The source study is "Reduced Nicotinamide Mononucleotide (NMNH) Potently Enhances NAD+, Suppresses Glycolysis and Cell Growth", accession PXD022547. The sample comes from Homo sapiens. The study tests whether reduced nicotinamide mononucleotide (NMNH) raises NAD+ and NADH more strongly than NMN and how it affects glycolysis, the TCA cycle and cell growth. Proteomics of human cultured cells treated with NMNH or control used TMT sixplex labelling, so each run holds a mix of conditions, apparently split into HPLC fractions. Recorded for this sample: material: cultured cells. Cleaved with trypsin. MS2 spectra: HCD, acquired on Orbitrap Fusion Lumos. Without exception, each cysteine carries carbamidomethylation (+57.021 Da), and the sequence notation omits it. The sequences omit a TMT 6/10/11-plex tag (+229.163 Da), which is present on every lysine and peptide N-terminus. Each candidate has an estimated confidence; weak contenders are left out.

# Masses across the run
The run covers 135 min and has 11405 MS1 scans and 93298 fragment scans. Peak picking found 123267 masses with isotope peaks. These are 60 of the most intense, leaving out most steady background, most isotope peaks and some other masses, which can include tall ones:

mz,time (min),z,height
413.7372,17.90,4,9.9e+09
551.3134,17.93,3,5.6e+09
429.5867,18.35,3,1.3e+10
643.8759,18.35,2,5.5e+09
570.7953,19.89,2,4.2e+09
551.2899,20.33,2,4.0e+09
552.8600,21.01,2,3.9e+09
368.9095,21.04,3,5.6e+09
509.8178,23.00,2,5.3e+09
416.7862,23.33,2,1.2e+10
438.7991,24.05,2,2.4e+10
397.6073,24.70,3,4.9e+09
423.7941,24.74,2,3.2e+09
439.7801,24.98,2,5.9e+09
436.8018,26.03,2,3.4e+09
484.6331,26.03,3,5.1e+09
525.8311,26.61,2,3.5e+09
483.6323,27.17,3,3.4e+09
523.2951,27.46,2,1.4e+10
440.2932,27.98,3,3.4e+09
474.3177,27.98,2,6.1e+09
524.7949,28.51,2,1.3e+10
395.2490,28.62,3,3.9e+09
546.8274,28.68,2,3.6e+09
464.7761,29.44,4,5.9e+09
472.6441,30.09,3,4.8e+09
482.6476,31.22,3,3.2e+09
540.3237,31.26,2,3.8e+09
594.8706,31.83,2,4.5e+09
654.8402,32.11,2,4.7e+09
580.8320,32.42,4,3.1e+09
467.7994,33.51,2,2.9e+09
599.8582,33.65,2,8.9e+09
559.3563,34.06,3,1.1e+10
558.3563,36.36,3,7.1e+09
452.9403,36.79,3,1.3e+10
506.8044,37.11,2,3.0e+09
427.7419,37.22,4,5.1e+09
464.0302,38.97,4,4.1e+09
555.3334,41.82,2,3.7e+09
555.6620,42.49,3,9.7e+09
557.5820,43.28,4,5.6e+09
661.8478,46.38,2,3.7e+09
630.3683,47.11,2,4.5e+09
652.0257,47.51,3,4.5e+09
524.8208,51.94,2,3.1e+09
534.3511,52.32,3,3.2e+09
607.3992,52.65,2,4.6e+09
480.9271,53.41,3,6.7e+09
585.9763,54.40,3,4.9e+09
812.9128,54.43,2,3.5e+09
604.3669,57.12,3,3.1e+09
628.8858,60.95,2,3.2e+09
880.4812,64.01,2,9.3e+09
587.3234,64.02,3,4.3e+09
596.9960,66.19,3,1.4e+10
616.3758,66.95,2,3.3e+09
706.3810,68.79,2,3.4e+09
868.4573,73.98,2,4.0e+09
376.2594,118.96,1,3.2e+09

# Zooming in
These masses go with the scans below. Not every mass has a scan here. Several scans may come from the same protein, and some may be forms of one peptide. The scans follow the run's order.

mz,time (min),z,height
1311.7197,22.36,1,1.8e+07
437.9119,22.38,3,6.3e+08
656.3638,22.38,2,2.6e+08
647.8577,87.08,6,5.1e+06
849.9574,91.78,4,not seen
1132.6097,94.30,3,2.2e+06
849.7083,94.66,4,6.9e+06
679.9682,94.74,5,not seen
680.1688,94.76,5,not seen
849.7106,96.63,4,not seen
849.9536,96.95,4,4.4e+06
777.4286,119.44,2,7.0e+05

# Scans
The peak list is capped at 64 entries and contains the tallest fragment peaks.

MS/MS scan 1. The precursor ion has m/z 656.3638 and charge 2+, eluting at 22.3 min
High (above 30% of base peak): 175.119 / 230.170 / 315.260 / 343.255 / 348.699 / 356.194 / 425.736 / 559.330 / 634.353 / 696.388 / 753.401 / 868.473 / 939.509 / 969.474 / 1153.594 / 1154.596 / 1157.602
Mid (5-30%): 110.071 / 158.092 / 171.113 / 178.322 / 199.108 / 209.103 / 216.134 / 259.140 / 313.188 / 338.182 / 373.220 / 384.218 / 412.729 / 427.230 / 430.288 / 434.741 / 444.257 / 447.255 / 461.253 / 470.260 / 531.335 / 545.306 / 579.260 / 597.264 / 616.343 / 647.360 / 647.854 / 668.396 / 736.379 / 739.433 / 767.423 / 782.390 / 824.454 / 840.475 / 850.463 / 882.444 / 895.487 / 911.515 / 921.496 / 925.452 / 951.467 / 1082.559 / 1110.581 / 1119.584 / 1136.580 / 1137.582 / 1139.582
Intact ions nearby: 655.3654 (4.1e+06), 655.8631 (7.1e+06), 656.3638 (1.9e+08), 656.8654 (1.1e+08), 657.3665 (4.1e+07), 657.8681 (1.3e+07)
Fragment matches:
175.119: y1
373.220: y3
444.257: y4
545.306: y5
616.343: y6
753.401: y7
882.444: y8
969.474: y9
343.255: b1
430.288: b2
559.330: b3
696.388: b4
767.423: b5
384.218: b5++
868.473: b6
434.741: b6++
939.509: b7
470.260: b7++
158.092: y1-NH3
259.140: y2-NH3
356.194: y3-NH3
427.230: y4-NH3
736.379: y7-NH3
951.467: y9-H2O
850.463: b6-H2O
425.736: b6-H2O++
921.496: b7-H2O
461.253: b7-H2O++
315.260: a1
531.335: a3
668.396: a4
739.433: a5
840.475: a6
911.515: a7
647.360: prec-H2O++
647.854: prec-NH3++
171.113: int. PT-CO
199.108: int. PT
209.103: int. HA
110.071: Imm-H
230.170: intact tag
Putative peptide: LSEHATAPTR (confidence 0.99)
Protein: Deoxyuridine 5'-triphosphate nucleotidohydrolase, mitochondrial (DUT, P33316)

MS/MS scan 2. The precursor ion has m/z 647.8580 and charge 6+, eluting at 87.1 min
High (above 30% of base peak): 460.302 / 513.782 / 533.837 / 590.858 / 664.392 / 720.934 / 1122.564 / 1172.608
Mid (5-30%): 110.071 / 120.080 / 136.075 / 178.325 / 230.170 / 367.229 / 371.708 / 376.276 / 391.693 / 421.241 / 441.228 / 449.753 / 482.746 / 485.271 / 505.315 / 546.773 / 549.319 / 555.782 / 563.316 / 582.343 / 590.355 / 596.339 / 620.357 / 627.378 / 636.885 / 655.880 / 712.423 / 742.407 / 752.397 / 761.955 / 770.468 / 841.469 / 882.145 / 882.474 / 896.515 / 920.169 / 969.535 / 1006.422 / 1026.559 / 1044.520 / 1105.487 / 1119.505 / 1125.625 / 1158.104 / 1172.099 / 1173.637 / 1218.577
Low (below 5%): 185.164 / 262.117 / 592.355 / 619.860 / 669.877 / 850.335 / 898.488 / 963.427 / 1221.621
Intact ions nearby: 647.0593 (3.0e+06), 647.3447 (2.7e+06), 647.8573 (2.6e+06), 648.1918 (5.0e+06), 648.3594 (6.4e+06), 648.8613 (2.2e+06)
Fragment matches:
376.276: y1
505.315: y2
460.302: y4++
533.837: y5++
590.858: y6++
664.392: y7++
720.934: y8++
770.468: y9++
882.145: y19+++
367.229: b1
627.378: b3
742.407: b4
371.708: b4++
841.469: b5
421.241: b5++
449.753: b6++
969.535: b7
485.271: b7++
1026.559: b8
513.782: b8++
1125.625: b9
563.316: b9++
619.860: b10++
1044.520: b17++
1122.564: b19++
1172.099: b20++
582.343: y6-NH3++
655.880: y7-NH3++
712.423: y8-NH3++
761.955: y9-NH3++
262.117: int. FN
110.071: Imm-H
120.080: Imm-F
136.075: Imm-Y
230.170: intact tag
620.357: b10++ isotope
882.474: y19+++ isotope
1172.608: b20++ isotope
Putative peptide: HFIDVGAGVIDEDYRGNVGVVLFNFGKEK (confidence 0.99)
Protein: Deoxyuridine 5'-triphosphate nucleotidohydrolase, mitochondrial (DUT, P33316)

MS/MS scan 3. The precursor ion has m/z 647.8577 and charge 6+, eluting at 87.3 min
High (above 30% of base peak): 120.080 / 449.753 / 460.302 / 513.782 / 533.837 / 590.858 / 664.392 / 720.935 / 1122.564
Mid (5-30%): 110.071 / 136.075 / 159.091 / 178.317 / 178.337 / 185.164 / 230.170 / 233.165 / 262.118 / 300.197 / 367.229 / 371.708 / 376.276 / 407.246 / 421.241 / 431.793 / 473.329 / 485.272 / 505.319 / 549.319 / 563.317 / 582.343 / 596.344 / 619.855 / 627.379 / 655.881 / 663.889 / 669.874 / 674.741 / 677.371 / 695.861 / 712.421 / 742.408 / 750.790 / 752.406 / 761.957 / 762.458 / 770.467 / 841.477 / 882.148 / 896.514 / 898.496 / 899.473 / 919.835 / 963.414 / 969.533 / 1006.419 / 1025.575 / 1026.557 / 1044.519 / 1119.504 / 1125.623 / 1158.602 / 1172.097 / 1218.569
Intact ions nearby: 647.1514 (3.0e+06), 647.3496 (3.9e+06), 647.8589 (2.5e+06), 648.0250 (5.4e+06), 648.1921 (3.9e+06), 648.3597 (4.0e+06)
Same precursor as scan 2 and at about the same time. Shared peaks include scan 2's y2, y4++, y5++, y6++, y7++, y8++, y9++ and y19+++.
Fragment matches:
376.276: y1
505.319: y2
431.793: y3++
460.302: y4++
533.837: y5++
590.858: y6++
664.392: y7++
720.935: y8++
770.467: y9++
882.148: y19+++
919.835: y20+++
367.229: b1
627.379: b3
742.408: b4
371.708: b4++
841.477: b5
421.241: b5++
898.496: b6
449.753: b6++
969.533: b7
485.272: b7++
1026.557: b8
513.782: b8++
1125.623: b9
563.317: b9++
619.855: b10++
677.371: b11++
1044.519: b17++
1122.564: b19++
1172.097: b20++
582.343: y6-NH3++
655.881: y7-NH3++
712.421: y8-NH3++
761.957: y9-NH3++
262.118: int. FN
110.071: Imm-H
120.080: Imm-F
136.075: Imm-Y
230.170: intact tag
762.458: y9-NH3++ isotope
Putative peptide: HFIDVGAGVIDEDYRGNVGVVLFNFGKEK (confidence 0.99)
Protein: Deoxyuridine 5'-triphosphate nucleotidohydrolase, mitochondrial (DUT, P33316)

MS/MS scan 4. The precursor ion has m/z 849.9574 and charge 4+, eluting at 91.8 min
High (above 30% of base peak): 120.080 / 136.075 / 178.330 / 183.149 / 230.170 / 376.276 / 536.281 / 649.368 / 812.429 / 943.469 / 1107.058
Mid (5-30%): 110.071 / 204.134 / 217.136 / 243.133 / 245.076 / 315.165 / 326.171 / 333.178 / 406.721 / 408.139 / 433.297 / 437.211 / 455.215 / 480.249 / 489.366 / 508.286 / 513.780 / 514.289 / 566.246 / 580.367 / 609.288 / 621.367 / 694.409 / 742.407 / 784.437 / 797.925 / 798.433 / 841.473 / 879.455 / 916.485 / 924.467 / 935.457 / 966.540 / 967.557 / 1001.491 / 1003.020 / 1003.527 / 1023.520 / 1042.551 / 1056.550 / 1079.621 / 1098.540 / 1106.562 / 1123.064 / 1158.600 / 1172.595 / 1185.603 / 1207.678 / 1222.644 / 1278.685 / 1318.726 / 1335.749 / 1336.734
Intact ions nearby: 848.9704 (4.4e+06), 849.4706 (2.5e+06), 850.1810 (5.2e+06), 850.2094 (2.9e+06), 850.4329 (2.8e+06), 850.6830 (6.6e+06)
Against scan 3, this peptide measures about 485.30 Da lighter. The peaks in common include that scan's b4, b5, b8++ and y1.
Fragment matches:
376.276: y1
433.297: y2
580.367: y3
694.409: y4
742.407: b4
841.473: b5
513.780: b8++
1123.064: b19++
1172.595: b20++
1278.685: b22++
408.139: int. EDY
110.071: Imm-H
120.080: Imm-F
136.075: Imm-Y
230.170: intact tag
Putative peptide: HFIDVGAGVIDEDYRGN[+0.9840]VGVVLFNFGK (confidence 0.70); else HFIDVGAGVIDEDYRGNVGVVLFNFGK as its M+1 isotope (confidence 0.05)
Either deamidation, or the instrument picked a heavier isotope.
Protein: Deoxyuridine 5'-triphosphate nucleotidohydrolase, mitochondrial (DUT, P33316), if the peptide is right

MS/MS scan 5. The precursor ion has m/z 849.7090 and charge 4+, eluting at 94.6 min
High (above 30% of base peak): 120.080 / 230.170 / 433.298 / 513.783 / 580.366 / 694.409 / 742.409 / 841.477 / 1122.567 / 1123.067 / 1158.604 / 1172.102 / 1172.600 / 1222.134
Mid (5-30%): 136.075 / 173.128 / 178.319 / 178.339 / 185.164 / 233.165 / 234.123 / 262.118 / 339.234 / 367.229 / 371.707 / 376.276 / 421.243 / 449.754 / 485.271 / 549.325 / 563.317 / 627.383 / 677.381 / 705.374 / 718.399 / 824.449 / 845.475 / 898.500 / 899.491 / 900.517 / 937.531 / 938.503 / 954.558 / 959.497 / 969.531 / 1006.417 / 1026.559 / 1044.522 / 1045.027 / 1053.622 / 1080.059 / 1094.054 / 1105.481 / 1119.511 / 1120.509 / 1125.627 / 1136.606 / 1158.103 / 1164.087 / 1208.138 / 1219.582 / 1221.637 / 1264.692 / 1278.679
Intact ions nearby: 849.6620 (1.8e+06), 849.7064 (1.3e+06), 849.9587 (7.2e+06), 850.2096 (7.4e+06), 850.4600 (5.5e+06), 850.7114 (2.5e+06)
Compared with scan 3, this peptide measures about 486.30 Da lighter. Shared peaks include that scan's b8, b8++, b9, b9++, b17++, b19++, b20++ and y1.
Fragment matches:
376.276: y1
433.298: y2
580.366: y3
694.409: y4
954.558: y6
1053.622: y7
367.229: b1
627.383: b3
742.409: b4
371.707: b4++
841.477: b5
421.243: b5++
898.500: b6
449.754: b6++
969.531: b7
485.271: b7++
1026.559: b8
513.783: b8++
1125.627: b9
563.317: b9++
1044.522: b17++
1094.054: b18++
1122.567: b19++
1172.102: b20++
1221.637: b21++
824.449: y5-NH3
937.531: y6-NH3
339.234: a1
234.123: int. FN-CO
262.118: int. FN
120.080: Imm-F
136.075: Imm-Y
230.170: intact tag
1045.027: b17++ isotope
1123.067: b19++ isotope
1172.600: b20++ isotope
1222.134: b21++ isotope
Putative peptide: HFIDVGAGVIDEDYRGNVGVVLFNFGK (confidence 0.99)
Protein: Deoxyuridine 5'-triphosphate nucleotidohydrolase, mitochondrial (DUT, P33316)

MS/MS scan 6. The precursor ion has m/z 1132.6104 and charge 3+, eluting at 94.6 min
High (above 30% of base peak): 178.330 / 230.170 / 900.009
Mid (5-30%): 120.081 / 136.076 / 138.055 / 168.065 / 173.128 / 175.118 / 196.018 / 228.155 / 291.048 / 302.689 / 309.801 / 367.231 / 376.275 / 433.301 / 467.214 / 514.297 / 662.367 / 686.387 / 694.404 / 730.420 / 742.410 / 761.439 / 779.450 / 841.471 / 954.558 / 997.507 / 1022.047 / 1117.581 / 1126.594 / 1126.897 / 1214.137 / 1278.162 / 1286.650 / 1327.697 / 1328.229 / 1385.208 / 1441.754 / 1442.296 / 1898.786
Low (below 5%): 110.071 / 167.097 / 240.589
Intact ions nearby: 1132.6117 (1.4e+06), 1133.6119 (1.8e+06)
Same neutral mass as scan 5, at another charge and at about the same time. The peaks in common include scan 5's b1, b4, b5, y1, y2, y4 and y6.
Fragment matches:
376.275: y1
433.301: y2
694.404: y4
954.558: y6
900.009: y14++
1022.047: y16++
1214.137: y20++
1327.697: y23++
1385.208: y24++
1441.754: y25++
367.231: b1
514.297: b2
742.410: b4
841.471: b5
1278.162: b22++
1126.594: prec-H2O+++
110.071: Imm-H
120.081: Imm-F
136.076: Imm-Y
230.170: intact tag
Putative peptide: HFIDVGAGVIDEDYRGNVGVVLFNFGK (confidence 0.99)
Protein: Deoxyuridine 5'-triphosphate nucleotidohydrolase, mitochondrial (DUT, P33316)

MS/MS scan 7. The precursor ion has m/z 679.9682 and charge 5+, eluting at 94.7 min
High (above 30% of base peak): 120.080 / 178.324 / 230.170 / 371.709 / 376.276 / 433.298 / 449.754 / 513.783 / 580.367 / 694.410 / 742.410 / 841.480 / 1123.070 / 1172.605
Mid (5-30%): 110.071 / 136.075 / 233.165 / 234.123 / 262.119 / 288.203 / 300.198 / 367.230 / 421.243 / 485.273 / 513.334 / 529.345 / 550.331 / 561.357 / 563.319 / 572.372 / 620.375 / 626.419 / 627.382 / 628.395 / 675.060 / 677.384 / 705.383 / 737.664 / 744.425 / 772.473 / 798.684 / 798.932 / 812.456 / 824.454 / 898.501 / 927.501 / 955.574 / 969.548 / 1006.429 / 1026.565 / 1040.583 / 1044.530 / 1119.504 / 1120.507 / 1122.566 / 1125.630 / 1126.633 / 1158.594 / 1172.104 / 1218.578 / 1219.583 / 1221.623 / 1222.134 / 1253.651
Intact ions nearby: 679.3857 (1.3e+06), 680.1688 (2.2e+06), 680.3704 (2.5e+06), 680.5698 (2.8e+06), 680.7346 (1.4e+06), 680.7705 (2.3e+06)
The same neutral mass as scan 5, in a different charge state and at about the same time. The peaks in common include that scan's b9++, b17++, b19++, b20++, y1, y2, y3 and y4.
Fragment matches:
376.276: y1
433.298: y2
580.367: y3
694.410: y4
367.230: b1
627.382: b3
742.410: b4
371.709: b4++
841.480: b5
421.243: b5++
898.501: b6
449.754: b6++
485.273: b7++
1026.565: b8
513.783: b8++
1125.630: b9
563.319: b9++
1044.530: b17++
1122.566: b19++
1172.104: b20++
824.454: y5-NH3
234.123: int. FN-CO
262.119: int. FN
110.071: Imm-H
120.080: Imm-F
136.075: Imm-Y
230.170: intact tag
1123.070: b19++ isotope
1126.633: b9 isotope
Putative peptide: HFIDVGAGVIDEDYRGNVGVVLFNFGK (confidence 0.99)
Protein: Deoxyuridine 5'-triphosphate nucleotidohydrolase, mitochondrial (DUT, P33316)

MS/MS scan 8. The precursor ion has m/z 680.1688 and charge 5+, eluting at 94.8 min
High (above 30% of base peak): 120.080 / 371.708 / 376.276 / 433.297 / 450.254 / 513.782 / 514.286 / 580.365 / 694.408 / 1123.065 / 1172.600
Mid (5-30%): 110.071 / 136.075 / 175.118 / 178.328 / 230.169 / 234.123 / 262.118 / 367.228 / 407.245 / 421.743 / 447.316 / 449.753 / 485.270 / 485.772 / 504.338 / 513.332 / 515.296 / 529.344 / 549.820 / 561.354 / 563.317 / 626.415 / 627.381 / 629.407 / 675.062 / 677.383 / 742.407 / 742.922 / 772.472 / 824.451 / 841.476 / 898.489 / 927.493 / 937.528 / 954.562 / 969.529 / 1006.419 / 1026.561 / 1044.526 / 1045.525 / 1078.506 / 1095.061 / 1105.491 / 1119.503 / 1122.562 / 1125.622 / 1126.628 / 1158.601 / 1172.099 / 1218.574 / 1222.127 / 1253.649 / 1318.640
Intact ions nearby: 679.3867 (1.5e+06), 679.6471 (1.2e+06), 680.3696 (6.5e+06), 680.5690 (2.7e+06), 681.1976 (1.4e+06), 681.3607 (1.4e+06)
Fragment matches:
376.276: y1
433.297: y2
580.365: y3
694.408: y4
954.562: y6
367.228: b1
627.381: b3
742.407: b4
371.708: b4++
841.476: b5
898.489: b6
449.753: b6++
969.529: b7
485.270: b7++
1026.561: b8
513.782: b8++
1125.622: b9
563.317: b9++
1044.526: b17++
1122.562: b19++
1172.099: b20++
824.451: y5-NH3
937.528: y6-NH3
234.123: int. FN-CO
262.118: int. FN
110.071: Imm-H
120.080: Imm-F
136.075: Imm-Y
230.169: intact tag
450.254: b6++ isotope
485.772: b7++ isotope
514.286: b8++ isotope
1123.065: b19++ isotope
1126.628: b9 isotope
1172.600: b20++ isotope
Putative peptide: HFIDVGAGVIDEDYRGNVGVVLFNFGK as its M+1 isotope (confidence 0.98)
Protein: Deoxyuridine 5'-triphosphate nucleotidohydrolase, mitochondrial (DUT, P33316)

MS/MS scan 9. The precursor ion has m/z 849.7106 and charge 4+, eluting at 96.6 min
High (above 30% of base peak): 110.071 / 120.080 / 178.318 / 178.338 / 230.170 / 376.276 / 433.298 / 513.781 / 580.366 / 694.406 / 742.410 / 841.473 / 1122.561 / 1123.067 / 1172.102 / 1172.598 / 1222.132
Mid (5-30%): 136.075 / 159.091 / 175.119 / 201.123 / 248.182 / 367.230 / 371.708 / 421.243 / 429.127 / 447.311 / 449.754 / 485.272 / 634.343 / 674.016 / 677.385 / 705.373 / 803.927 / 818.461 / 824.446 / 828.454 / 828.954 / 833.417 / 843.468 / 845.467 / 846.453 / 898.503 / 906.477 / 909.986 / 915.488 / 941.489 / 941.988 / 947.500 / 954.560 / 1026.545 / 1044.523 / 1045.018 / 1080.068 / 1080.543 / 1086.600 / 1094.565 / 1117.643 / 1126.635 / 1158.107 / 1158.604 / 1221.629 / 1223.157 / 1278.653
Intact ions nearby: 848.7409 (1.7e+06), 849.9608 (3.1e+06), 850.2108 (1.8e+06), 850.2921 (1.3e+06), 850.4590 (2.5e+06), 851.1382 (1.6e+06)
The same neutral mass as scan 6, at another charge, but 2 min later. Recurring here: scan 6's b1, b4, b5, y1, y2, y4 and y6.
Fragment matches:
376.276: y1
433.298: y2
580.366: y3
694.406: y4
954.560: y6
367.230: b1
742.410: b4
371.708: b4++
841.473: b5
421.243: b5++
898.503: b6
449.754: b6++
485.272: b7++
513.781: b8++
1044.523: b17++
1122.561: b19++
1172.102: b20++
1221.629: b21++
824.446: y5-NH3
110.071: Imm-H
120.080: Imm-F
136.075: Imm-Y
230.170: intact tag
1045.018: b17++ isotope
1123.067: b19++ isotope
1172.598: b20++ isotope
1222.132: b21++ isotope
Putative peptide: HFIDVGAGVIDEDYRGNVGVVLFNFGK (confidence 0.99)
Protein: Deoxyuridine 5'-triphosphate nucleotidohydrolase, mitochondrial (DUT, P33316)

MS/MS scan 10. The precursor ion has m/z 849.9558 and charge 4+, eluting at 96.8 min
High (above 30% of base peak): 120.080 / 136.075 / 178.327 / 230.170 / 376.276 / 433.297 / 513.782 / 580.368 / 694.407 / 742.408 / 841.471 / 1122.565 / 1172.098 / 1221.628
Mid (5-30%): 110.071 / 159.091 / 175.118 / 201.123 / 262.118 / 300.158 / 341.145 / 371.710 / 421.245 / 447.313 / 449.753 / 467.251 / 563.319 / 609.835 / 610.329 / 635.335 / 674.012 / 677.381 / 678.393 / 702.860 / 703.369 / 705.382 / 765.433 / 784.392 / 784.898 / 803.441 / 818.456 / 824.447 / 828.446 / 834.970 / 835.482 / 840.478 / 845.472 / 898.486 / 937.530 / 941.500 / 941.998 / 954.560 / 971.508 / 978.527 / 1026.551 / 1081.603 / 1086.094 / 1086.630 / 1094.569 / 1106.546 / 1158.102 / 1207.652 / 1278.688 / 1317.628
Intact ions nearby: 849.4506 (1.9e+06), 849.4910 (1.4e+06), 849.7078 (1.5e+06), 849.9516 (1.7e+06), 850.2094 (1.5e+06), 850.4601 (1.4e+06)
Fragment matches:
376.276: y1
433.297: y2
580.368: y3
694.407: y4
954.560: y6
742.408: b4
371.710: b4++
841.471: b5
421.245: b5++
898.486: b6
449.753: b6++
1026.551: b8
513.782: b8++
563.319: b9++
677.381: b11++
1122.565: b19++
1172.098: b20++
1221.628: b21++
824.447: y5-NH3
937.530: y6-NH3
262.118: int. FN
110.071: Imm-H
120.080: Imm-F
136.075: Imm-Y
230.170: intact tag
Putative peptide: HFIDVGAGVIDEDYRGNVGVVLFNFGK as its M+1 isotope (confidence 0.90)
Protein: Deoxyuridine 5'-triphosphate nucleotidohydrolase, mitochondrial (DUT, P33316)

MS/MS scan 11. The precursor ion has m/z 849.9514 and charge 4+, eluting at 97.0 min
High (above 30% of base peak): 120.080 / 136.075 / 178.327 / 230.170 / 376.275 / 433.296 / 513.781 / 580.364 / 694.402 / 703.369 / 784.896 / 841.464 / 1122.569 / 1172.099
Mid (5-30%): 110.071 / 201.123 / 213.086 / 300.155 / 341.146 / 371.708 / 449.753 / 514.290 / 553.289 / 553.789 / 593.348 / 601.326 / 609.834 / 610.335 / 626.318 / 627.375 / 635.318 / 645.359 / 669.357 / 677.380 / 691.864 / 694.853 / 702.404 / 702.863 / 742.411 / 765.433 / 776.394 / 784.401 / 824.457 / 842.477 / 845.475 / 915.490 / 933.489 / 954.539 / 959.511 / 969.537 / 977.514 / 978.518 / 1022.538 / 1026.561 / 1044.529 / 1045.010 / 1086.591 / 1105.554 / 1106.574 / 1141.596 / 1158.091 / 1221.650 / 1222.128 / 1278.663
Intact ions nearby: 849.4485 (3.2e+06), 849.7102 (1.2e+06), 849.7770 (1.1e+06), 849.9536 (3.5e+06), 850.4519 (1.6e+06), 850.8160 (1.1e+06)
Fragment matches:
376.275: y1
433.296: y2
580.364: y3
694.402: y4
1022.538: y16++
514.290: b2
627.375: b3
742.411: b4
371.708: b4++
841.464: b5
449.753: b6++
969.537: b7
1026.561: b8
513.781: b8++
677.380: b11++
1045.010: b17++
1222.128: b21++
1278.663: b22++
824.457: y5-NH3
110.071: Imm-H
120.080: Imm-F
136.075: Imm-Y
230.170: intact tag
Putative peptide: HFIDVGAGVIDEDYRGN[+0.9840]VGVVLFNFGK (confidence 0.20); else HFIDVGAGVIDEDYRGNVGVVLFN[+0.9840]FGK (confidence 0.10)
The doubt is over which residue is modified.
Protein: Deoxyuridine 5'-triphosphate nucleotidohydrolase, mitochondrial (DUT, P33316), if the peptide is right

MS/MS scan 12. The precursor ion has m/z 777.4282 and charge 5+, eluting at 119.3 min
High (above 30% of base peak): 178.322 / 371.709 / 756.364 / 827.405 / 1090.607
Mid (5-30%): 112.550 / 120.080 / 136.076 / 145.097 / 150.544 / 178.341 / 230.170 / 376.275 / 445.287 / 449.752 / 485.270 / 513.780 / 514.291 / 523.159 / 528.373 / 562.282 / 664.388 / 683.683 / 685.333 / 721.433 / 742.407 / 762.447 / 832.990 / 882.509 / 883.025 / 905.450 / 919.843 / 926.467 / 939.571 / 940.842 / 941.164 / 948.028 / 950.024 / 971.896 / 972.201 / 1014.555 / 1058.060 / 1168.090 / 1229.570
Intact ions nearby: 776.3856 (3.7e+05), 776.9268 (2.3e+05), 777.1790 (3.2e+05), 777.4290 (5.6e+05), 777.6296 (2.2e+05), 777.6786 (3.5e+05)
Fragment matches:
376.275: y1
664.388: y7++
762.447: y16+++
919.843: y20+++
1014.555: y24+++
514.291: b2
742.407: b4
371.709: b4++
449.752: b6++
485.270: b7++
513.780: b8++
120.080: Imm-F
136.076: Imm-Y
230.170: intact tag
Putative peptide: HFIDVGAGVIDEDYRGNVGVVLFNFGKEK as its M+1 isotope (confidence 0.90)
Protein: Deoxyuridine 5'-triphosphate nucleotidohydrolase, mitochondrial (DUT, P33316)

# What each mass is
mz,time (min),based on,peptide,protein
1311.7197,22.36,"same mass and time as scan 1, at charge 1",LSEHATAPTR,DUT
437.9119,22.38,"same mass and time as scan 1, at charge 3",LSEHATAPTR,DUT
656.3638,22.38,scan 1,LSEHATAPTR,DUT
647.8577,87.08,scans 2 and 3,HFIDVGAGVIDEDYRGNVGVVLFNFGKEK,DUT
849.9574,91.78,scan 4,HFIDVGAGVIDEDYRGN[+0.9840]VGVVLFNFGK (uncertain),"DUT, if the peptide is right"
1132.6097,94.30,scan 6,HFIDVGAGVIDEDYRGNVGVVLFNFGK,DUT
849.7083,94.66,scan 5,HFIDVGAGVIDEDYRGNVGVVLFNFGK,DUT
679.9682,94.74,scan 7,HFIDVGAGVIDEDYRGNVGVVLFNFGK,DUT
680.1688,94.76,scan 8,HFIDVGAGVIDEDYRGNVGVVLFNFGK as its M+1 isotope,DUT
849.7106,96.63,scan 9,HFIDVGAGVIDEDYRGNVGVVLFNFGK,DUT
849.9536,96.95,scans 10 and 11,HFIDVGAGVIDEDYRGNVGVVLFNFGK as its M+1 isotope,DUT
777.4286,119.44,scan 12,HFIDVGAGVIDEDYRGNVGVVLFNFGKEK as its M+1 isotope,DUT

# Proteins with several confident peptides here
- Scans 1, 2, 3, 5, 6, 7, 8, 9, 10 and 12: 3 peptides of Deoxyuridine 5'-triphosphate nucleotidohydrolase, mitochondrial (DUT, P33316). These scans cover residues 119-128 and 180-208 of its 252 residues. Scans 4 and 11 may belong here too.